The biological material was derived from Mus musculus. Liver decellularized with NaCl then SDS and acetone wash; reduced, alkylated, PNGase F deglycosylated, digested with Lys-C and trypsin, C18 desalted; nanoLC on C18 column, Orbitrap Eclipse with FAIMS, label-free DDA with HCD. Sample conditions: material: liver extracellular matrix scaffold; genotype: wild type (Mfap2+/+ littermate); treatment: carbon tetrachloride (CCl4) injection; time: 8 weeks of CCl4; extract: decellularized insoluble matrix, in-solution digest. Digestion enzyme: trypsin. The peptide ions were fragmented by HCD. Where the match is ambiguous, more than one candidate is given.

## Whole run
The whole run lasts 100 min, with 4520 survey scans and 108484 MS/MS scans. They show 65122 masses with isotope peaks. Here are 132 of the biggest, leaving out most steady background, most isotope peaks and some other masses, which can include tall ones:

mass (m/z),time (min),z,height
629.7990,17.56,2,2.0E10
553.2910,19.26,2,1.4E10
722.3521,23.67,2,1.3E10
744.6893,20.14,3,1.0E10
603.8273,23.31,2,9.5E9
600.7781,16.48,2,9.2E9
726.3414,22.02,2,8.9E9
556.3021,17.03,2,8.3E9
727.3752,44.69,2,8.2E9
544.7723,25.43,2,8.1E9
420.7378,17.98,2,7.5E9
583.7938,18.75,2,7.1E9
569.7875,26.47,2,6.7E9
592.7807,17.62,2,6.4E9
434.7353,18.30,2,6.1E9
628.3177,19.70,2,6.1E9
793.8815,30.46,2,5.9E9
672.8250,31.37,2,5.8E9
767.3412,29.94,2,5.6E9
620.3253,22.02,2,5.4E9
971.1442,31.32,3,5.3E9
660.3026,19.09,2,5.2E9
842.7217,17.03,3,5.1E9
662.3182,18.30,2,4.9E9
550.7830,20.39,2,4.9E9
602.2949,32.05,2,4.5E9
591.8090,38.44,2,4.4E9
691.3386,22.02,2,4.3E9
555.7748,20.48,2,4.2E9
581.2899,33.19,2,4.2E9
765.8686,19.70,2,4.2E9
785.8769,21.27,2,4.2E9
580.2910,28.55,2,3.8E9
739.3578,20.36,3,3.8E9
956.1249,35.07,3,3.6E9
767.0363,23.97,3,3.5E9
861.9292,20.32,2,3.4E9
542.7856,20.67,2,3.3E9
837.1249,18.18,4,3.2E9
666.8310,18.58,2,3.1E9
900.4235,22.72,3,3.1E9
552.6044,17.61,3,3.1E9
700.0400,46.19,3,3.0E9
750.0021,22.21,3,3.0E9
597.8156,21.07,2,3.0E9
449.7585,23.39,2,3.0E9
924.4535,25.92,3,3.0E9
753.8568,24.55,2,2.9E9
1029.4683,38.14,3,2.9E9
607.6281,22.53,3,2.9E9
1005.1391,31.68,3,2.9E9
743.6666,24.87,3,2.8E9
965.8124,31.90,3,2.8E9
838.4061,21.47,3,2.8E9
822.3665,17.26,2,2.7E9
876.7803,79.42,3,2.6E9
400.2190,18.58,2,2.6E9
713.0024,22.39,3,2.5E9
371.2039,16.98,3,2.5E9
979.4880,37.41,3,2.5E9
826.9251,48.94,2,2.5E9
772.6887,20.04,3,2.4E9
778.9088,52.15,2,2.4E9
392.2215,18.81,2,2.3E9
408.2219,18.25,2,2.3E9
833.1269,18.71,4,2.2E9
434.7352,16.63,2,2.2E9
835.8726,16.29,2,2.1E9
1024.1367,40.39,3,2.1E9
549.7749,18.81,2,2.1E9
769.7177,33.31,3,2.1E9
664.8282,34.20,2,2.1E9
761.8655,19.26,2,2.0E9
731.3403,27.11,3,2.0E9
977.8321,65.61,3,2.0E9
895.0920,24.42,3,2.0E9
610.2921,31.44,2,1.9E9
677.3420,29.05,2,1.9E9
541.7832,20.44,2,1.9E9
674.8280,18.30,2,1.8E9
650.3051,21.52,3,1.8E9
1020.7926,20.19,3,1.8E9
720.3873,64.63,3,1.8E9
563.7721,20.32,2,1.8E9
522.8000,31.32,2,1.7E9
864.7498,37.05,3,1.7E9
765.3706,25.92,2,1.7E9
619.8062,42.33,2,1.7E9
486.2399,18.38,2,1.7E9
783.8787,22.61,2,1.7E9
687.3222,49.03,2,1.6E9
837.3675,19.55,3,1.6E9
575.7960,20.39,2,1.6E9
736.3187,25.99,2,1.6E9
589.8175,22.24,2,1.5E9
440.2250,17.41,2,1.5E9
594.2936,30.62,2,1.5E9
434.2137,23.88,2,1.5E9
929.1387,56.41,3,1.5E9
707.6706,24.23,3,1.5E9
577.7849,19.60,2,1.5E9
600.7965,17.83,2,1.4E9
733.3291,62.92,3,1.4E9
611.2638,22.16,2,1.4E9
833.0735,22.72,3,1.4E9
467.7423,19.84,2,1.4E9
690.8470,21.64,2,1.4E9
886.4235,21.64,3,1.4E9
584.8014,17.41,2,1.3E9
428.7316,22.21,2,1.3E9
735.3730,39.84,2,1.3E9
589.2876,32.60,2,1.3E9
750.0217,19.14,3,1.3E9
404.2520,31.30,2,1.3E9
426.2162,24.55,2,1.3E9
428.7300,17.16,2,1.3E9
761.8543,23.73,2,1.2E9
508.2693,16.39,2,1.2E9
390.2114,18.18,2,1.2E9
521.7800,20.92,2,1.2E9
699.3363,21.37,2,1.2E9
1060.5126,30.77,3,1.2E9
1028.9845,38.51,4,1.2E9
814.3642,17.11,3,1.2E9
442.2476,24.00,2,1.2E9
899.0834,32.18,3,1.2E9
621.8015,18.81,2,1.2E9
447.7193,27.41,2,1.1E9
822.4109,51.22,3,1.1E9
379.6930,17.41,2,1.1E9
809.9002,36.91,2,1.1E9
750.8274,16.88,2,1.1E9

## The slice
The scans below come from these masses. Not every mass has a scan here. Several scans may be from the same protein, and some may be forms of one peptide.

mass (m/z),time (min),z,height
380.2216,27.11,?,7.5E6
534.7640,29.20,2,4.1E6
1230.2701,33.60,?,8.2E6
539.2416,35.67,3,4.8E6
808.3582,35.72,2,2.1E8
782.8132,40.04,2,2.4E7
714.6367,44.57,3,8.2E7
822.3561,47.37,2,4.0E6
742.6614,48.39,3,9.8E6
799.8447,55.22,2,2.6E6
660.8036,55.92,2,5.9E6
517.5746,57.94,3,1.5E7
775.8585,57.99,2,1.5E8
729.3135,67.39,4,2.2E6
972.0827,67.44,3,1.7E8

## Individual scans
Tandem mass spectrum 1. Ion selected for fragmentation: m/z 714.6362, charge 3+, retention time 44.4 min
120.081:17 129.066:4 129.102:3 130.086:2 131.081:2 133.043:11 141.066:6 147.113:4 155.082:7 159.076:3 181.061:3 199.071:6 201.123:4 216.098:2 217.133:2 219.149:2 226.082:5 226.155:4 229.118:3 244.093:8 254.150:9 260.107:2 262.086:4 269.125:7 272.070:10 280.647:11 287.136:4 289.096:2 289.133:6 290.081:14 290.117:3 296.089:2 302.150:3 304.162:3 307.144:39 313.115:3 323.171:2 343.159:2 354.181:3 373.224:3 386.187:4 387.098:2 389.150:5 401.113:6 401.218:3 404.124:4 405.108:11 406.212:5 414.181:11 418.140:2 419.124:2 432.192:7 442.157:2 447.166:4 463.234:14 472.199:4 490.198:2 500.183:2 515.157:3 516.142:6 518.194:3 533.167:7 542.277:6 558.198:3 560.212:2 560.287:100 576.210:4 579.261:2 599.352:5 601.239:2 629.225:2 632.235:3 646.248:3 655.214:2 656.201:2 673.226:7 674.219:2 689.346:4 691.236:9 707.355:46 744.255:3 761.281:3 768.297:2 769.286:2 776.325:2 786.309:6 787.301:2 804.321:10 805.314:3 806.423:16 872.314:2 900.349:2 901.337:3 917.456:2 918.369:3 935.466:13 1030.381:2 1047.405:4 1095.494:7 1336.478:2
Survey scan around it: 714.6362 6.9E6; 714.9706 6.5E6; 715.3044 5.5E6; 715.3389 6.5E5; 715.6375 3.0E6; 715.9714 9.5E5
Best match: GTQC[Carbamidomethyl]EDINEC[Carbamidomethyl]EVFPGVC[Carbamidomethyl]K (0.99)
Interpreted peaks:
- imm(F), 120.081
- y1-H2O, 129.102
- y1-NH3, 130.086
- a2, 131.081
- imm(C(cam)), 133.043
- b2-H2O, 141.066
- y1, 147.113
- internal PG, 155.082
- b2, 159.076
- internal DI-CO, 201.123
- internal NE-CO, 216.098
- internal NE-H2O, 226.082
- internal DI, 229.118
- internal NE, 244.093
- internal PGV, 254.150
- internal VC[Carbamidomethyl], 260.107
- internal C[Carbamidomethyl]E-CO, 262.086
- b3-H2O, 269.125
- internal C[Carbamidomethyl]E-H2O, 272.070
- y5^2, 280.647
- b3, 287.136
- internal QC[Carbamidomethyl], 289.096
- y2-H2O, 289.133
- internal C[Carbamidomethyl]E, 290.081
- y2-NH3, 290.117
- internal FPG, 302.150
- y2, 307.144
- internal DIN, 343.159
- y6^2, 354.181
- internal C[Carbamidomethyl]ED-H2O, 387.098
- internal C[Carbamidomethyl]EV, 389.150
- internal EC[Carbamidomethyl]E-H2O, 401.113
- internal VFPG, 401.218
- internal NEC[Carbamidomethyl], 404.124
- internal C[Carbamidomethyl]ED, 405.108
- y3, 406.212
- internal PGVC[Carbamidomethyl], 414.181
- internal QC[Carbamidomethyl]E, 418.140
- internal EC[Carbamidomethyl]E, 419.124
- b4, 447.166
- y4, 463.234
- internal C[Carbamidomethyl]EDI, 518.194
- internal QC[Carbamidomethyl]ED, 533.167
- b5-H2O, 558.198
- y5, 560.287
- b5, 576.210
- b6-H2O, 673.226
- b6, 691.236
- y6, 707.355
- a7, 776.325
- b7-H2O, 786.309
- b7, 804.321
- y7, 806.423
- b8-H2O, 900.349
- b8-NH3, 901.337
- y8-H2O, 917.456
- b8, 918.369
- y8, 935.466
- b9-NH3, 1030.381
- b9, 1047.405
- y9, 1095.494
- b11, 1336.478

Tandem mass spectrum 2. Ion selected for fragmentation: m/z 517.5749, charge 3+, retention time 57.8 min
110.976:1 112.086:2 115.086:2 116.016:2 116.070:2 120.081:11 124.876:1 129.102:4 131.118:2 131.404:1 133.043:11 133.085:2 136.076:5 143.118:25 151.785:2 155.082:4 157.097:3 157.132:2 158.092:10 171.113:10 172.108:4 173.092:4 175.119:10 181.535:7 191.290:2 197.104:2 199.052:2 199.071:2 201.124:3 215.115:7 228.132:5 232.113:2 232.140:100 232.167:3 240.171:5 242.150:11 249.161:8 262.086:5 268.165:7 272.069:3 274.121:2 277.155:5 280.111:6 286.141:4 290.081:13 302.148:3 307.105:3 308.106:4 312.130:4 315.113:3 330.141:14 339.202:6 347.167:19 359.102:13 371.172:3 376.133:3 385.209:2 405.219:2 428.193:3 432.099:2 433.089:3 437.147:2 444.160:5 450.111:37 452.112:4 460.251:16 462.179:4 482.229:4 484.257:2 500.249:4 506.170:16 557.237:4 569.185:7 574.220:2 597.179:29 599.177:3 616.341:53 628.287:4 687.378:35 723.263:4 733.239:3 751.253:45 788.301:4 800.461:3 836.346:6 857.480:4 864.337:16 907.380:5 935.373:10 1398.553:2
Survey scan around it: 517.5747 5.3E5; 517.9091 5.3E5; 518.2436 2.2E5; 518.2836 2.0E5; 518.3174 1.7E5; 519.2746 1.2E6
Best match: C[Carbamidomethyl]EC[Carbamidomethyl]FPGLAVGLDGR (0.99)
Interpreted peaks:
- imm(R-NH3), 112.086
- imm(F), 120.081
- internal VG-CO, 129.102
- a1, 133.043
- internal GL-CO, 143.118
- internal PG, 155.082
- internal VG, 157.097
- y1-NH3, 158.092
- internal GL, 171.113
- y1, 175.119
- y2-NH3, 215.115
- internal AVG, 228.132
- y2, 232.140
- internal GLA, 242.150
- a2, 262.086
- internal PGL, 268.165
- b2-H2O, 272.069
- internal C[Carbamidomethyl]F-CO, 280.111
- internal GLD, 286.141
- b2, 290.081
- internal FPG, 302.148
- internal C[Carbamidomethyl]F, 308.106
- y3-NH3, 330.141
- internal PGLA, 339.202
- y3, 347.167
- internal VGLD, 385.209
- b3-H2O, 432.099
- internal EC[Carbamidomethyl]F, 437.147
- b3, 450.111
- y4, 460.251
- internal C[Carbamidomethyl]FPG, 462.179
- y5-NH3, 500.249
- a4, 569.185
- b4, 597.179
- y6, 616.341
- y7, 687.378
- a6, 723.263
- b6-H2O, 733.239
- b6, 751.253
- y8, 800.461
- a7, 836.346
- y9, 857.480
- b7, 864.337
- a8, 907.380
- b8, 935.373

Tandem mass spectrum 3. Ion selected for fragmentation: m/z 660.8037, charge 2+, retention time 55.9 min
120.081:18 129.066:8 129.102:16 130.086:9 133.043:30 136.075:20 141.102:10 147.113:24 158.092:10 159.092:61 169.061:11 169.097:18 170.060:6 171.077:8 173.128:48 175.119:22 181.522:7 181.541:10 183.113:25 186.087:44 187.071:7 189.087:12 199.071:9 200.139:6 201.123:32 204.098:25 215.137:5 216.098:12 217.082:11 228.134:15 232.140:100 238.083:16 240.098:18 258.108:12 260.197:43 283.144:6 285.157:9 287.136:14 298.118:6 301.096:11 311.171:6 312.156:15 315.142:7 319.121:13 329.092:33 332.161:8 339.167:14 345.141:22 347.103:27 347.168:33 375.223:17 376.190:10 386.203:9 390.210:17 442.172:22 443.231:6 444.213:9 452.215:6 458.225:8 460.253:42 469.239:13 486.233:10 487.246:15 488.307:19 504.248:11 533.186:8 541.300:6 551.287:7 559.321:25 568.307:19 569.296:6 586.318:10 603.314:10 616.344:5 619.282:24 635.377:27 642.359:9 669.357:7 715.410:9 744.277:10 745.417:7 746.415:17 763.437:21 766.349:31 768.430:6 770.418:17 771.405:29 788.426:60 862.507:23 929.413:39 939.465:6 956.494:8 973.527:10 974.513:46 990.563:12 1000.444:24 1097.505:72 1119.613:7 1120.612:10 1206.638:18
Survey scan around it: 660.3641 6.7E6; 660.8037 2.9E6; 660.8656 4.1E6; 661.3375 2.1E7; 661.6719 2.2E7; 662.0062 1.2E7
Best match: [Formyl]-GTC[Carbamidomethyl]WQTVIDGR (0.85)
Interpreted peaks:
- imm(C(cam)), 133.043
- y1-NH3, 158.092
- imm(W), 159.092
- b2-H2O, 169.061
- y1, 175.119
- b2, 187.071
- y2, 232.140
- b3-H2O, 329.092
- b3, 347.103
- y3, 347.168
- y7-NH3^2, 386.203
- y4-NH3, 443.231
- y4, 460.253
- b4, 533.186
- y5, 559.321
- y6-H2O, 642.359
- b6-H2O, 744.277
- y7-H2O, 770.418
- y7-NH3, 771.405
- y7, 788.426
- y8-H2O, 956.494
- y8, 974.513

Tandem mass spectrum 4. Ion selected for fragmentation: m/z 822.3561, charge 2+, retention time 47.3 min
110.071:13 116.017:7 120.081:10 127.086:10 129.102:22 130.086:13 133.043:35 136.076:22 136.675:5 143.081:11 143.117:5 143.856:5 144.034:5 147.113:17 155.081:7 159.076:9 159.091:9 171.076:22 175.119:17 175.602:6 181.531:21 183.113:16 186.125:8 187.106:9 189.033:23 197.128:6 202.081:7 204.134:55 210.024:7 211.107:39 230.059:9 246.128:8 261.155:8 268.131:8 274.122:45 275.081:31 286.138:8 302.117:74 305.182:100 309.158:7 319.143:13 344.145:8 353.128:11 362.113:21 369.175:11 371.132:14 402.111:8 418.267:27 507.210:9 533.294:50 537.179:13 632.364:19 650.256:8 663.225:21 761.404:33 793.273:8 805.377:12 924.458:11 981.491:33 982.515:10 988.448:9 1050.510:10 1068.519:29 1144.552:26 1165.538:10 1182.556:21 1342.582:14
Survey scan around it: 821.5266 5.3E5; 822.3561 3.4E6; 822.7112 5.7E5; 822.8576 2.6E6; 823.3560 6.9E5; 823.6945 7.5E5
Best match: [Formyl]-C[Carbamidomethyl]IC[Carbamidomethyl]NSGYEVDITGK (0.90)
Interpreted peaks:
- y1-H2O, 129.102
- y1-NH3, 130.086
- imm(C(cam)), 133.043
- imm(Y), 136.076
- y1, 147.113
- internal TG, 159.076
- y2-H2O, 186.125
- y2-NH3, 187.106
- b1, 189.033
- internal NS, 202.081
- y2, 204.134
- a2, 274.122
- internal C[Carbamidomethyl]N, 275.081
- b2, 302.117
- y3, 305.182
- internal EVD, 344.145
- internal C[Carbamidomethyl]NS, 362.113
- y4, 418.267
- internal YEVD, 507.210
- y5, 533.294
- y6, 632.364
- b5, 663.225
- y7, 761.404
- y8, 924.458
- y9, 981.491
- y10-H2O, 1050.510
- y10, 1068.519
- y11-NH3, 1165.538
- y11, 1182.556
- y12, 1342.582

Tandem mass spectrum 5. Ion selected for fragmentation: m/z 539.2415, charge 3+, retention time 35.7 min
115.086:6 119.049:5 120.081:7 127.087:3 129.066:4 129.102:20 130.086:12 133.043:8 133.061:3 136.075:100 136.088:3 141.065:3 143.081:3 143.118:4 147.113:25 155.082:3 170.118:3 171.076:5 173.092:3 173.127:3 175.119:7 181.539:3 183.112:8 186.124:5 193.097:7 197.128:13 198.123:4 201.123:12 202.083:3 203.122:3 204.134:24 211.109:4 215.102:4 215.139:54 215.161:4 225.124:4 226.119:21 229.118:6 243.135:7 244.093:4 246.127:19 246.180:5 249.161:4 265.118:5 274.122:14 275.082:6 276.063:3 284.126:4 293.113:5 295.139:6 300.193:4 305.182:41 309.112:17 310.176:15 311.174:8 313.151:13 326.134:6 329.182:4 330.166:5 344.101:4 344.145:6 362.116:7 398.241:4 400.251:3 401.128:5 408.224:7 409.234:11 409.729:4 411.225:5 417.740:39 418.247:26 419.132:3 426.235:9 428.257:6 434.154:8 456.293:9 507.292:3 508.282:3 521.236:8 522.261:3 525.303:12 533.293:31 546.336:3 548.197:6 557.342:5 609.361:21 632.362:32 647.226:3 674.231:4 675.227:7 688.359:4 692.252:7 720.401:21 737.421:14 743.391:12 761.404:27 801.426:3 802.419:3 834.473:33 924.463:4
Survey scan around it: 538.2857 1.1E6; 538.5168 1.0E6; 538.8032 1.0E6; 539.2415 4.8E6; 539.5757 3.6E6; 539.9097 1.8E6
Relative to scan 4, this peptide measures about 27.99 Da lighter. Recurring here: scan 4's y1, y2, y3, y5, y6, y7 and y8. Moved by the same mass: scan 4's b2 to 274.122.
Best match: C[Carbamidomethyl]IC[Carbamidomethyl]NSGYEVDITGK (0.99)
Interpreted peaks:
- y1-H2O, 129.102
- y1-NH3, 130.086
- a1, 133.043
- imm(Y), 136.075
- y1, 147.113
- y2-H2O, 186.124
- y4-NH3^2, 201.123
- y2, 204.134
- a2, 246.127
- b2, 274.122
- y3, 305.182
- internal EVD-H2O, 326.134
- internal DIT, 330.166
- internal C[Carbamidomethyl]NS-H2O, 344.101
- internal EVD, 344.145
- internal C[Carbamidomethyl]NS, 362.116
- y4-H2O, 400.251
- internal C[Carbamidomethyl]NSG, 419.132
- b3, 434.154
- y5, 533.293
- b4, 548.197
- y6, 632.362
- b6-H2O, 674.231
- b6-NH3, 675.227
- b6, 692.252
- y7-H2O, 743.391
- y7, 761.404
- y8, 924.463

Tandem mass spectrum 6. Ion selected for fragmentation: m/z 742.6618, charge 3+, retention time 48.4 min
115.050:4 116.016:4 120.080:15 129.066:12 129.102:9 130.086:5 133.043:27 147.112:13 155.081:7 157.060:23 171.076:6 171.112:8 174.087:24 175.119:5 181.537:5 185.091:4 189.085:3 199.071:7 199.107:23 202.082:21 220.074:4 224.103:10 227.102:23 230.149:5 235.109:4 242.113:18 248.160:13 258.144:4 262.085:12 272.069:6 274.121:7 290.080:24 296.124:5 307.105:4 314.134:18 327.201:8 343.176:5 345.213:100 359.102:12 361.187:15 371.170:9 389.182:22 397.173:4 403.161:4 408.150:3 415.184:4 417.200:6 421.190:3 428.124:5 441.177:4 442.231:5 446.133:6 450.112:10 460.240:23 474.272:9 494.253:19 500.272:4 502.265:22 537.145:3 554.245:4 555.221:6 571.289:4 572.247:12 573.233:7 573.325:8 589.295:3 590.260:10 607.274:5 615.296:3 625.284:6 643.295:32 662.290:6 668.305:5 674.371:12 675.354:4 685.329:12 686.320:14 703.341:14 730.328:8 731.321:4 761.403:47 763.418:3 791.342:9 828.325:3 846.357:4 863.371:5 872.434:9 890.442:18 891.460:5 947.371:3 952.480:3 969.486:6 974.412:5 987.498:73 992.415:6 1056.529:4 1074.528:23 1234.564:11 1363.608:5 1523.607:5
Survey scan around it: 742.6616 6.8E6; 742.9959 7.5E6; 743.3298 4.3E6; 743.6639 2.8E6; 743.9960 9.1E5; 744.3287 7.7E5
Best match: NSPGSFIC[Carbamidomethyl]EC[Carbamidomethyl]SPESTLDPTK (0.99)
Interpreted peaks:
- imm(F), 120.080
- y1-H2O, 129.102
- y1-NH3, 130.086
- imm(C(cam)), 133.043
- y1, 147.112
- internal PG, 155.081
- internal PT-CO, 171.112
- a2, 174.087
- internal SP, 185.091
- internal PT, 199.107
- b2, 202.082
- internal SPG-H2O, 224.103
- internal PE, 227.102
- y2-H2O, 230.149
- internal SF, 235.109
- internal SPG, 242.113
- y2, 248.160
- internal C[Carbamidomethyl]E-CO, 262.085
- internal C[Carbamidomethyl]E-H2O, 272.069
- internal IC[Carbamidomethyl], 274.121
- internal C[Carbamidomethyl]E, 290.080
- internal SPE-H2O, 296.124
- internal SPE, 314.134
- y3-H2O, 327.201
- y3, 345.213
- internal PGSF, 389.182
- internal IC[Carbamidomethyl]E, 403.161
- internal PEST, 415.184
- internal STLD, 417.200
- internal FIC[Carbamidomethyl], 421.190
- y4-H2O, 442.231
- internal C[Carbamidomethyl]EC[Carbamidomethyl], 450.112
- y4, 460.240
- y9^2, 494.253
- internal PGSFI, 502.265
- internal C[Carbamidomethyl]EC[Carbamidomethyl]S, 537.145
- b6-H2O, 572.247
- b6-NH3, 573.233
- y5, 573.325
- b6, 590.260
- internal PESTLD, 643.295
- y6, 674.371
- b7-H2O, 685.329
- b7-NH3, 686.320
- b7, 703.341
- y7, 761.403
- b8, 863.371
- y8-H2O, 872.434
- y8, 890.442
- y9-H2O, 969.486
- b9-H2O, 974.412
- y9, 987.498
- b9, 992.415
- y10-H2O, 1056.529
- y10, 1074.528
- y11, 1234.564
- y12, 1363.608

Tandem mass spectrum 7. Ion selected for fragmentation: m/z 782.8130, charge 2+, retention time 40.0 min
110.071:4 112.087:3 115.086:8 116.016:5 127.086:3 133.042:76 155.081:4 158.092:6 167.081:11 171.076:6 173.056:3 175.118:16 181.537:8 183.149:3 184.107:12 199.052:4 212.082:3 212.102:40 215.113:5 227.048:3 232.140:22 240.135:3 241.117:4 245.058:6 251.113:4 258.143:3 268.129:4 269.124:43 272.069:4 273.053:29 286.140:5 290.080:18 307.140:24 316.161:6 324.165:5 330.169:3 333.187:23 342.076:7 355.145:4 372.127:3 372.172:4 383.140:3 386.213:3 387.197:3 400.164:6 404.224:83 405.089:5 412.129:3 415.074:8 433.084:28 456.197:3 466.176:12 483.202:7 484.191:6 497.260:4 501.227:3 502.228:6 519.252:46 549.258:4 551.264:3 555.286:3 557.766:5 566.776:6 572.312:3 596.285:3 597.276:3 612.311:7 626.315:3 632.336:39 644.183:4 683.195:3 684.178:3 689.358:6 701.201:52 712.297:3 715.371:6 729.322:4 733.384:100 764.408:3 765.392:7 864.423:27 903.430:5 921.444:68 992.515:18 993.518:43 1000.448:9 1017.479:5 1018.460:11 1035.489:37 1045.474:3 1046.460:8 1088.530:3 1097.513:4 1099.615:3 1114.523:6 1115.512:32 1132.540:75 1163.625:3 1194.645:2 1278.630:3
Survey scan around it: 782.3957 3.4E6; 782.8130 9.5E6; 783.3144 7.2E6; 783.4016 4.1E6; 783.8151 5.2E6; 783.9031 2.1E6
Best match: C[Pyro-carbamidomethyl]EC[Carbamidomethyl]PNGMTLDATGR (0.75)
Interpreted peaks:
- imm(R-NH3), 112.087
- a1, 116.016
- imm(C(cam)), 133.042
- y1-NH3, 158.092
- y1, 175.118
- internal PN-CO, 184.107
- internal PN, 212.102
- y2-NH3, 215.113
- y2, 232.140
- a2, 245.058
- internal PNG, 269.124
- internal EC[Carbamidomethyl]-H2O, 272.069
- b2, 273.053
- internal EC[Carbamidomethyl], 290.080
- y3-NH3, 316.161
- y3, 333.187
- y4-H2O, 386.213
- y4-NH3, 387.197
- internal PNGM, 400.164
- y4, 404.224
- a3, 405.089
- b3-H2O, 415.074
- b3, 433.084
- y5-NH3, 502.228
- y5, 519.252
- y11-H2O^2, 557.766
- y11^2, 566.776
- y6, 632.336
- b5, 644.183
- b6-H2O, 683.195
- b6-NH3, 684.178
- b6, 701.201
- y7-H2O, 715.371
- y7, 733.384
- y8, 864.423
- y9-H2O, 903.430
- y9, 921.444
- y10-H2O, 1017.479
- y10-NH3, 1018.460
- y10, 1035.489
- y11-H2O, 1114.523
- y11-NH3, 1115.512
- y11, 1132.540

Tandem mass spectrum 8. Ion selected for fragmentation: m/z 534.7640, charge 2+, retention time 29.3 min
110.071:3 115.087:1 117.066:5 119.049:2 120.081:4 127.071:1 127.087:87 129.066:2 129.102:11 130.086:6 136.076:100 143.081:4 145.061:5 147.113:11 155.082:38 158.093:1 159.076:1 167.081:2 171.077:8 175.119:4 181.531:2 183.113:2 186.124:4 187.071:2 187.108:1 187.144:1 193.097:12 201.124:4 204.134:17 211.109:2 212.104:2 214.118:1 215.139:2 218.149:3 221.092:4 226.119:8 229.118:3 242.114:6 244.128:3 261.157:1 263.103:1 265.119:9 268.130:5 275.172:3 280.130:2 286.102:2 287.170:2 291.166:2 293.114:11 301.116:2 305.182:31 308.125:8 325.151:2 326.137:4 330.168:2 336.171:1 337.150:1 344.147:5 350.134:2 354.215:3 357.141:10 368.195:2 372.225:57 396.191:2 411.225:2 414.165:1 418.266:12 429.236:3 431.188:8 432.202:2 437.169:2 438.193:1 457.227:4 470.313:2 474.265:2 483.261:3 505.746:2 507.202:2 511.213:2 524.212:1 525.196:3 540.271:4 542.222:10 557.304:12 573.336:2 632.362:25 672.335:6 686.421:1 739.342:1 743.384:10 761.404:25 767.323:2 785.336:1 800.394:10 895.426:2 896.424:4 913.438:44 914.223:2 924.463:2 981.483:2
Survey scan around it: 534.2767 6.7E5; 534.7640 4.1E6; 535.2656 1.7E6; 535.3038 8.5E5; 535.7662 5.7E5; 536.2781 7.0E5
Against scan 5, this peptide measures about 547.19 Da lighter. The peaks in common include that scan's y1, y2, y3, y6, y7 and y8. Shifted by that mass: scan 5's b6 to 145.061 (b2 here).
Best match: SGYEVDITGK (0.99)
Interpreted peaks:
- a2, 117.066
- y1-H2O, 129.102
- y1-NH3, 130.086
- imm(Y), 136.076
- b2, 145.061
- y1, 147.113
- y2-H2O, 186.124
- y2-NH3, 187.108
- y2, 204.134
- a3, 280.130
- y3-H2O, 287.170
- y3, 305.182
- b3, 308.125
- internal EVD-H2O, 326.137
- internal DIT, 330.168
- internal EVD, 344.147
- internal GYE, 350.134
- y4, 418.266
- internal VDIT, 429.236
- b4, 437.169
- internal EVDI, 457.227
- y6, 632.362
- y7, 761.404
- y8, 924.463
- y9, 981.483

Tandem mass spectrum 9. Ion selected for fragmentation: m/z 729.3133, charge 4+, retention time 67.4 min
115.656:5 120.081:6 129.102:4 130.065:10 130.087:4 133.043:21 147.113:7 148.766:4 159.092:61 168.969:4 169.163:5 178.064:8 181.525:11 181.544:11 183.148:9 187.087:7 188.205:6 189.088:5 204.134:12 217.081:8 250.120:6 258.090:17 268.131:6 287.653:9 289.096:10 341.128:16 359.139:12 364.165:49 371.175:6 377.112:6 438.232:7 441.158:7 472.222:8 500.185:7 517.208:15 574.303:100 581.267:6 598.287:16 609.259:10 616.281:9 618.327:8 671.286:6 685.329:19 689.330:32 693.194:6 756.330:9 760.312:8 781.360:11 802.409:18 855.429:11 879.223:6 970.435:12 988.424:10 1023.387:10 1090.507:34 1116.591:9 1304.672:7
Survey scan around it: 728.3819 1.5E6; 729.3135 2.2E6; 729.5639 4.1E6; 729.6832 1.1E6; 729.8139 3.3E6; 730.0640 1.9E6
Best match: SEC[Carbamidomethyl]C[Carbamidomethyl]SSLGAAWGSPC[Carbamidomethyl]TIC[Carbamidomethyl]QLDPIC[Carbamidomethyl]GK (0.90)
Interpreted peaks:
- y1-H2O, 129.102
- y1-NH3, 130.087
- imm(C(cam)), 133.043
- y1, 147.113
- imm(W), 159.092
- a2, 189.088
- y2, 204.134
- b2, 217.081
- internal PC[Carbamidomethyl], 258.090
- y5^2, 287.653
- internal C[Carbamidomethyl]Q, 289.096
- internal PC[Carbamidomethyl]T-H2O, 341.128
- internal PC[Carbamidomethyl]T, 359.139
- y3, 364.165
- internal PIC[Carbamidomethyl], 371.175
- b3, 377.112
- internal PC[Carbamidomethyl]TI, 472.222
- internal C[Carbamidomethyl]QLD, 517.208
- y5, 574.303
- y6, 689.330
- b6-H2O, 693.194
- internal PC[Carbamidomethyl]TIC[Carbamidomethyl]Q, 760.312
- y13^2, 781.360
- y7, 802.409
- b10, 1023.387
- y9, 1090.507

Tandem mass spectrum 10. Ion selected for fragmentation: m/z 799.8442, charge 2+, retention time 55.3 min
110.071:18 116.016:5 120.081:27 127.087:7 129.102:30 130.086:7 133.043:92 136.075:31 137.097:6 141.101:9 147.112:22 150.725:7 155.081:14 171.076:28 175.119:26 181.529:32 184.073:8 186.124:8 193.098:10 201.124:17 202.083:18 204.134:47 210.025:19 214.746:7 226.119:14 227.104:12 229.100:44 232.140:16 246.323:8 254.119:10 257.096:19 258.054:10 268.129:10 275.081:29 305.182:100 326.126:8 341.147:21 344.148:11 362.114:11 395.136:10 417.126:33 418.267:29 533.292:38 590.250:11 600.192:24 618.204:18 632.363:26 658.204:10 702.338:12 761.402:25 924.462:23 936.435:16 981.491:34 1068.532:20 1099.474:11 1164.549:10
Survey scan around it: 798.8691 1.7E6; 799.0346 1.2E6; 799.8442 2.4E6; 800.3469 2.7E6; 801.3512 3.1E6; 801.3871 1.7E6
Compared with scan 5, this peptide measures about 17.03 Da lighter. The peaks in common include that scan's y1, y2, y3, y5, y6, y7 and y8. Shifted by that mass: that scan's b2 to 257.096, b3 to 417.126.
Best match: C[Pyro-carbamidomethyl]IC[Carbamidomethyl]NSGYEVDITGK (0.75)
Interpreted peaks:
- a1, 116.016
- y1-H2O, 129.102
- y1-NH3, 130.086
- imm(C(cam)), 133.043
- imm(Y), 136.075
- y1, 147.112
- internal NS-H2O, 184.073
- y2-H2O, 186.124
- internal NS, 202.083
- y2, 204.134
- a2, 229.100
- b2, 257.096
- internal C[Carbamidomethyl]N, 275.081
- y3, 305.182
- internal EVD, 344.148
- internal C[Carbamidomethyl]NS, 362.114
- b3, 417.126
- y4, 418.267
- y5, 533.292
- b5-H2O, 600.192
- b5, 618.204
- y6, 632.363
- b6-NH3, 658.204
- y7, 761.402
- y8, 924.462
- y9, 981.491
- y10, 1068.532
- y11-H2O, 1164.549

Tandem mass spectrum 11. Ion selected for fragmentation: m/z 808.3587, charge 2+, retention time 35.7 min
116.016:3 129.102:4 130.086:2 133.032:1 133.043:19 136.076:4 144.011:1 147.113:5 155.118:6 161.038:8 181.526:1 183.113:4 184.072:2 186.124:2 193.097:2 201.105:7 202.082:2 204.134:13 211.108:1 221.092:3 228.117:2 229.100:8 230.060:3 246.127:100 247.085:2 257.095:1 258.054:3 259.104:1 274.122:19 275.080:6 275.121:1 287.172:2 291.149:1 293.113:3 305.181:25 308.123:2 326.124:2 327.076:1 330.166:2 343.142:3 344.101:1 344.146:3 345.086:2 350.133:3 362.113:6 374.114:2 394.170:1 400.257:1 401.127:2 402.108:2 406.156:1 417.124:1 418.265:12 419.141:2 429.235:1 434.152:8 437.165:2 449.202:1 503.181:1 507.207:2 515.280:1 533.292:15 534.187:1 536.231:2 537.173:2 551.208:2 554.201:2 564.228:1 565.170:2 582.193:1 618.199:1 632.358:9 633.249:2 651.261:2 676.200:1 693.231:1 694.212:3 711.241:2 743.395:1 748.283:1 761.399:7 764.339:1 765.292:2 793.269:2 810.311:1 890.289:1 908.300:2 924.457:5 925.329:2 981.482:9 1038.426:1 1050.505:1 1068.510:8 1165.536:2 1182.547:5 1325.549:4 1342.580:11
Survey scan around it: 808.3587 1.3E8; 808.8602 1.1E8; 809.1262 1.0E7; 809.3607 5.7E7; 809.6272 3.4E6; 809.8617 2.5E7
Same neutral mass as scan 5, at another charge and at about the same time. The peaks in common include scan 5's b3, y1, y2, y3, y5, y6, y7 and y8.
Best match: C[Carbamidomethyl]IC[Carbamidomethyl]NSGYEVDITGK (0.99)
Interpreted peaks:
- y1-H2O, 129.102
- y1-NH3, 130.086
- a1, 133.043
- imm(Y), 136.076
- y1, 147.113
- internal NS-H2O, 184.072
- y2-H2O, 186.124
- internal GY-CO, 193.097
- internal NS, 202.082
- y2, 204.134
- internal GY, 221.092
- a2, 246.127
- internal C[Carbamidomethyl]N-CO, 247.085
- internal NSG, 259.104
- b2, 274.122
- internal C[Carbamidomethyl]N, 275.080
- y3-H2O, 287.172
- internal YE, 293.113
- y3, 305.181
- internal SGY, 308.123
- internal DIT, 330.166
- internal C[Carbamidomethyl]NS-H2O, 344.101
- internal EVD, 344.146
- internal GYE, 350.133
- internal C[Carbamidomethyl]NS, 362.113
- y4-H2O, 400.257
- a3, 406.156
- y4, 418.265
- internal VDIT, 429.235
- b3, 434.152
- internal SGYE, 437.165
- internal GYEV, 449.202
- internal YEVD, 507.207
- y5-H2O, 515.280
- y5, 533.292
- b5-NH3, 618.199
- y6, 632.358
- y7-H2O, 743.395
- y7, 761.399
- y8, 924.457
- y9, 981.482
- y10-H2O, 1050.505
- y10, 1068.510
- y11-NH3, 1165.536
- y11, 1182.547
- y12-NH3, 1325.549
- y12, 1342.580

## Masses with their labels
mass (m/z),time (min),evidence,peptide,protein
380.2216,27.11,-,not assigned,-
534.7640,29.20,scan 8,SGYEVDITGK,Fbn1
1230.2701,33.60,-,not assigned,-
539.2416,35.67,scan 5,C[Carbamidomethyl]IC[Carbamidomethyl]NSGYEVDITGK,Fbn1
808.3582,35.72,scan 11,C[Carbamidomethyl]IC[Carbamidomethyl]NSGYEVDITGK,Fbn1
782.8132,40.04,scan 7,C[Pyro-carbamidomethyl]EC[Carbamidomethyl]PNGMTLDATGR (uncertain),"Fbn1, if the peptide is right"
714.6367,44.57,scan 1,GTQC[Carbamidomethyl]EDINEC[Carbamidomethyl]EVFPGVC[Carbamidomethyl]K,Fbn1
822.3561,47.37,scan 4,[Formyl]-C[Carbamidomethyl]IC[Carbamidomethyl]NSGYEVDITGK,Fbn1
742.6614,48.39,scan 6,NSPGSFIC[Carbamidomethyl]EC[Carbamidomethyl]SPESTLDPTK,Fbn1
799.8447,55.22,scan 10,C[Pyro-carbamidomethyl]IC[Carbamidomethyl]NSGYEVDITGK (uncertain),"Fbn1, if the peptide is right"
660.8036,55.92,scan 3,[Formyl]-GTC[Carbamidomethyl]WQTVIDGR,Fbn1
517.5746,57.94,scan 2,C[Carbamidomethyl]EC[Carbamidomethyl]FPGLAVGLDGR,Fbn1
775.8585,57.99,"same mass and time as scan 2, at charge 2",C[Carbamidomethyl]EC[Carbamidomethyl]FPGLAVGLDGR,Fbn1
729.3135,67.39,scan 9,SEC[Carbamidomethyl]C[Carbamidomethyl]SSLGAAWGSPC[Carbamidomethyl]TIC[Carbamidomethyl]QLDPIC[Carbamidomethyl]GK,Fbn1
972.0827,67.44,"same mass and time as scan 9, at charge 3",SEC[Carbamidomethyl]C[Carbamidomethyl]SSLGAAWGSPC[Carbamidomethyl]TIC[Carbamidomethyl]QLDPIC[Carbamidomethyl]GK,Fbn1

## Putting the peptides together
- Scans 1, 2, 3, 4, 5, 6, 8, 9 and 11: 7 peptides of Fibrillin-1 (Fbn1, Q61554). These scans cover residues 639-652, 750-763, 825-844, 853-863, 875-900 and 907-924 of its 2873 residues. Scans 7 and 10 may belong here too.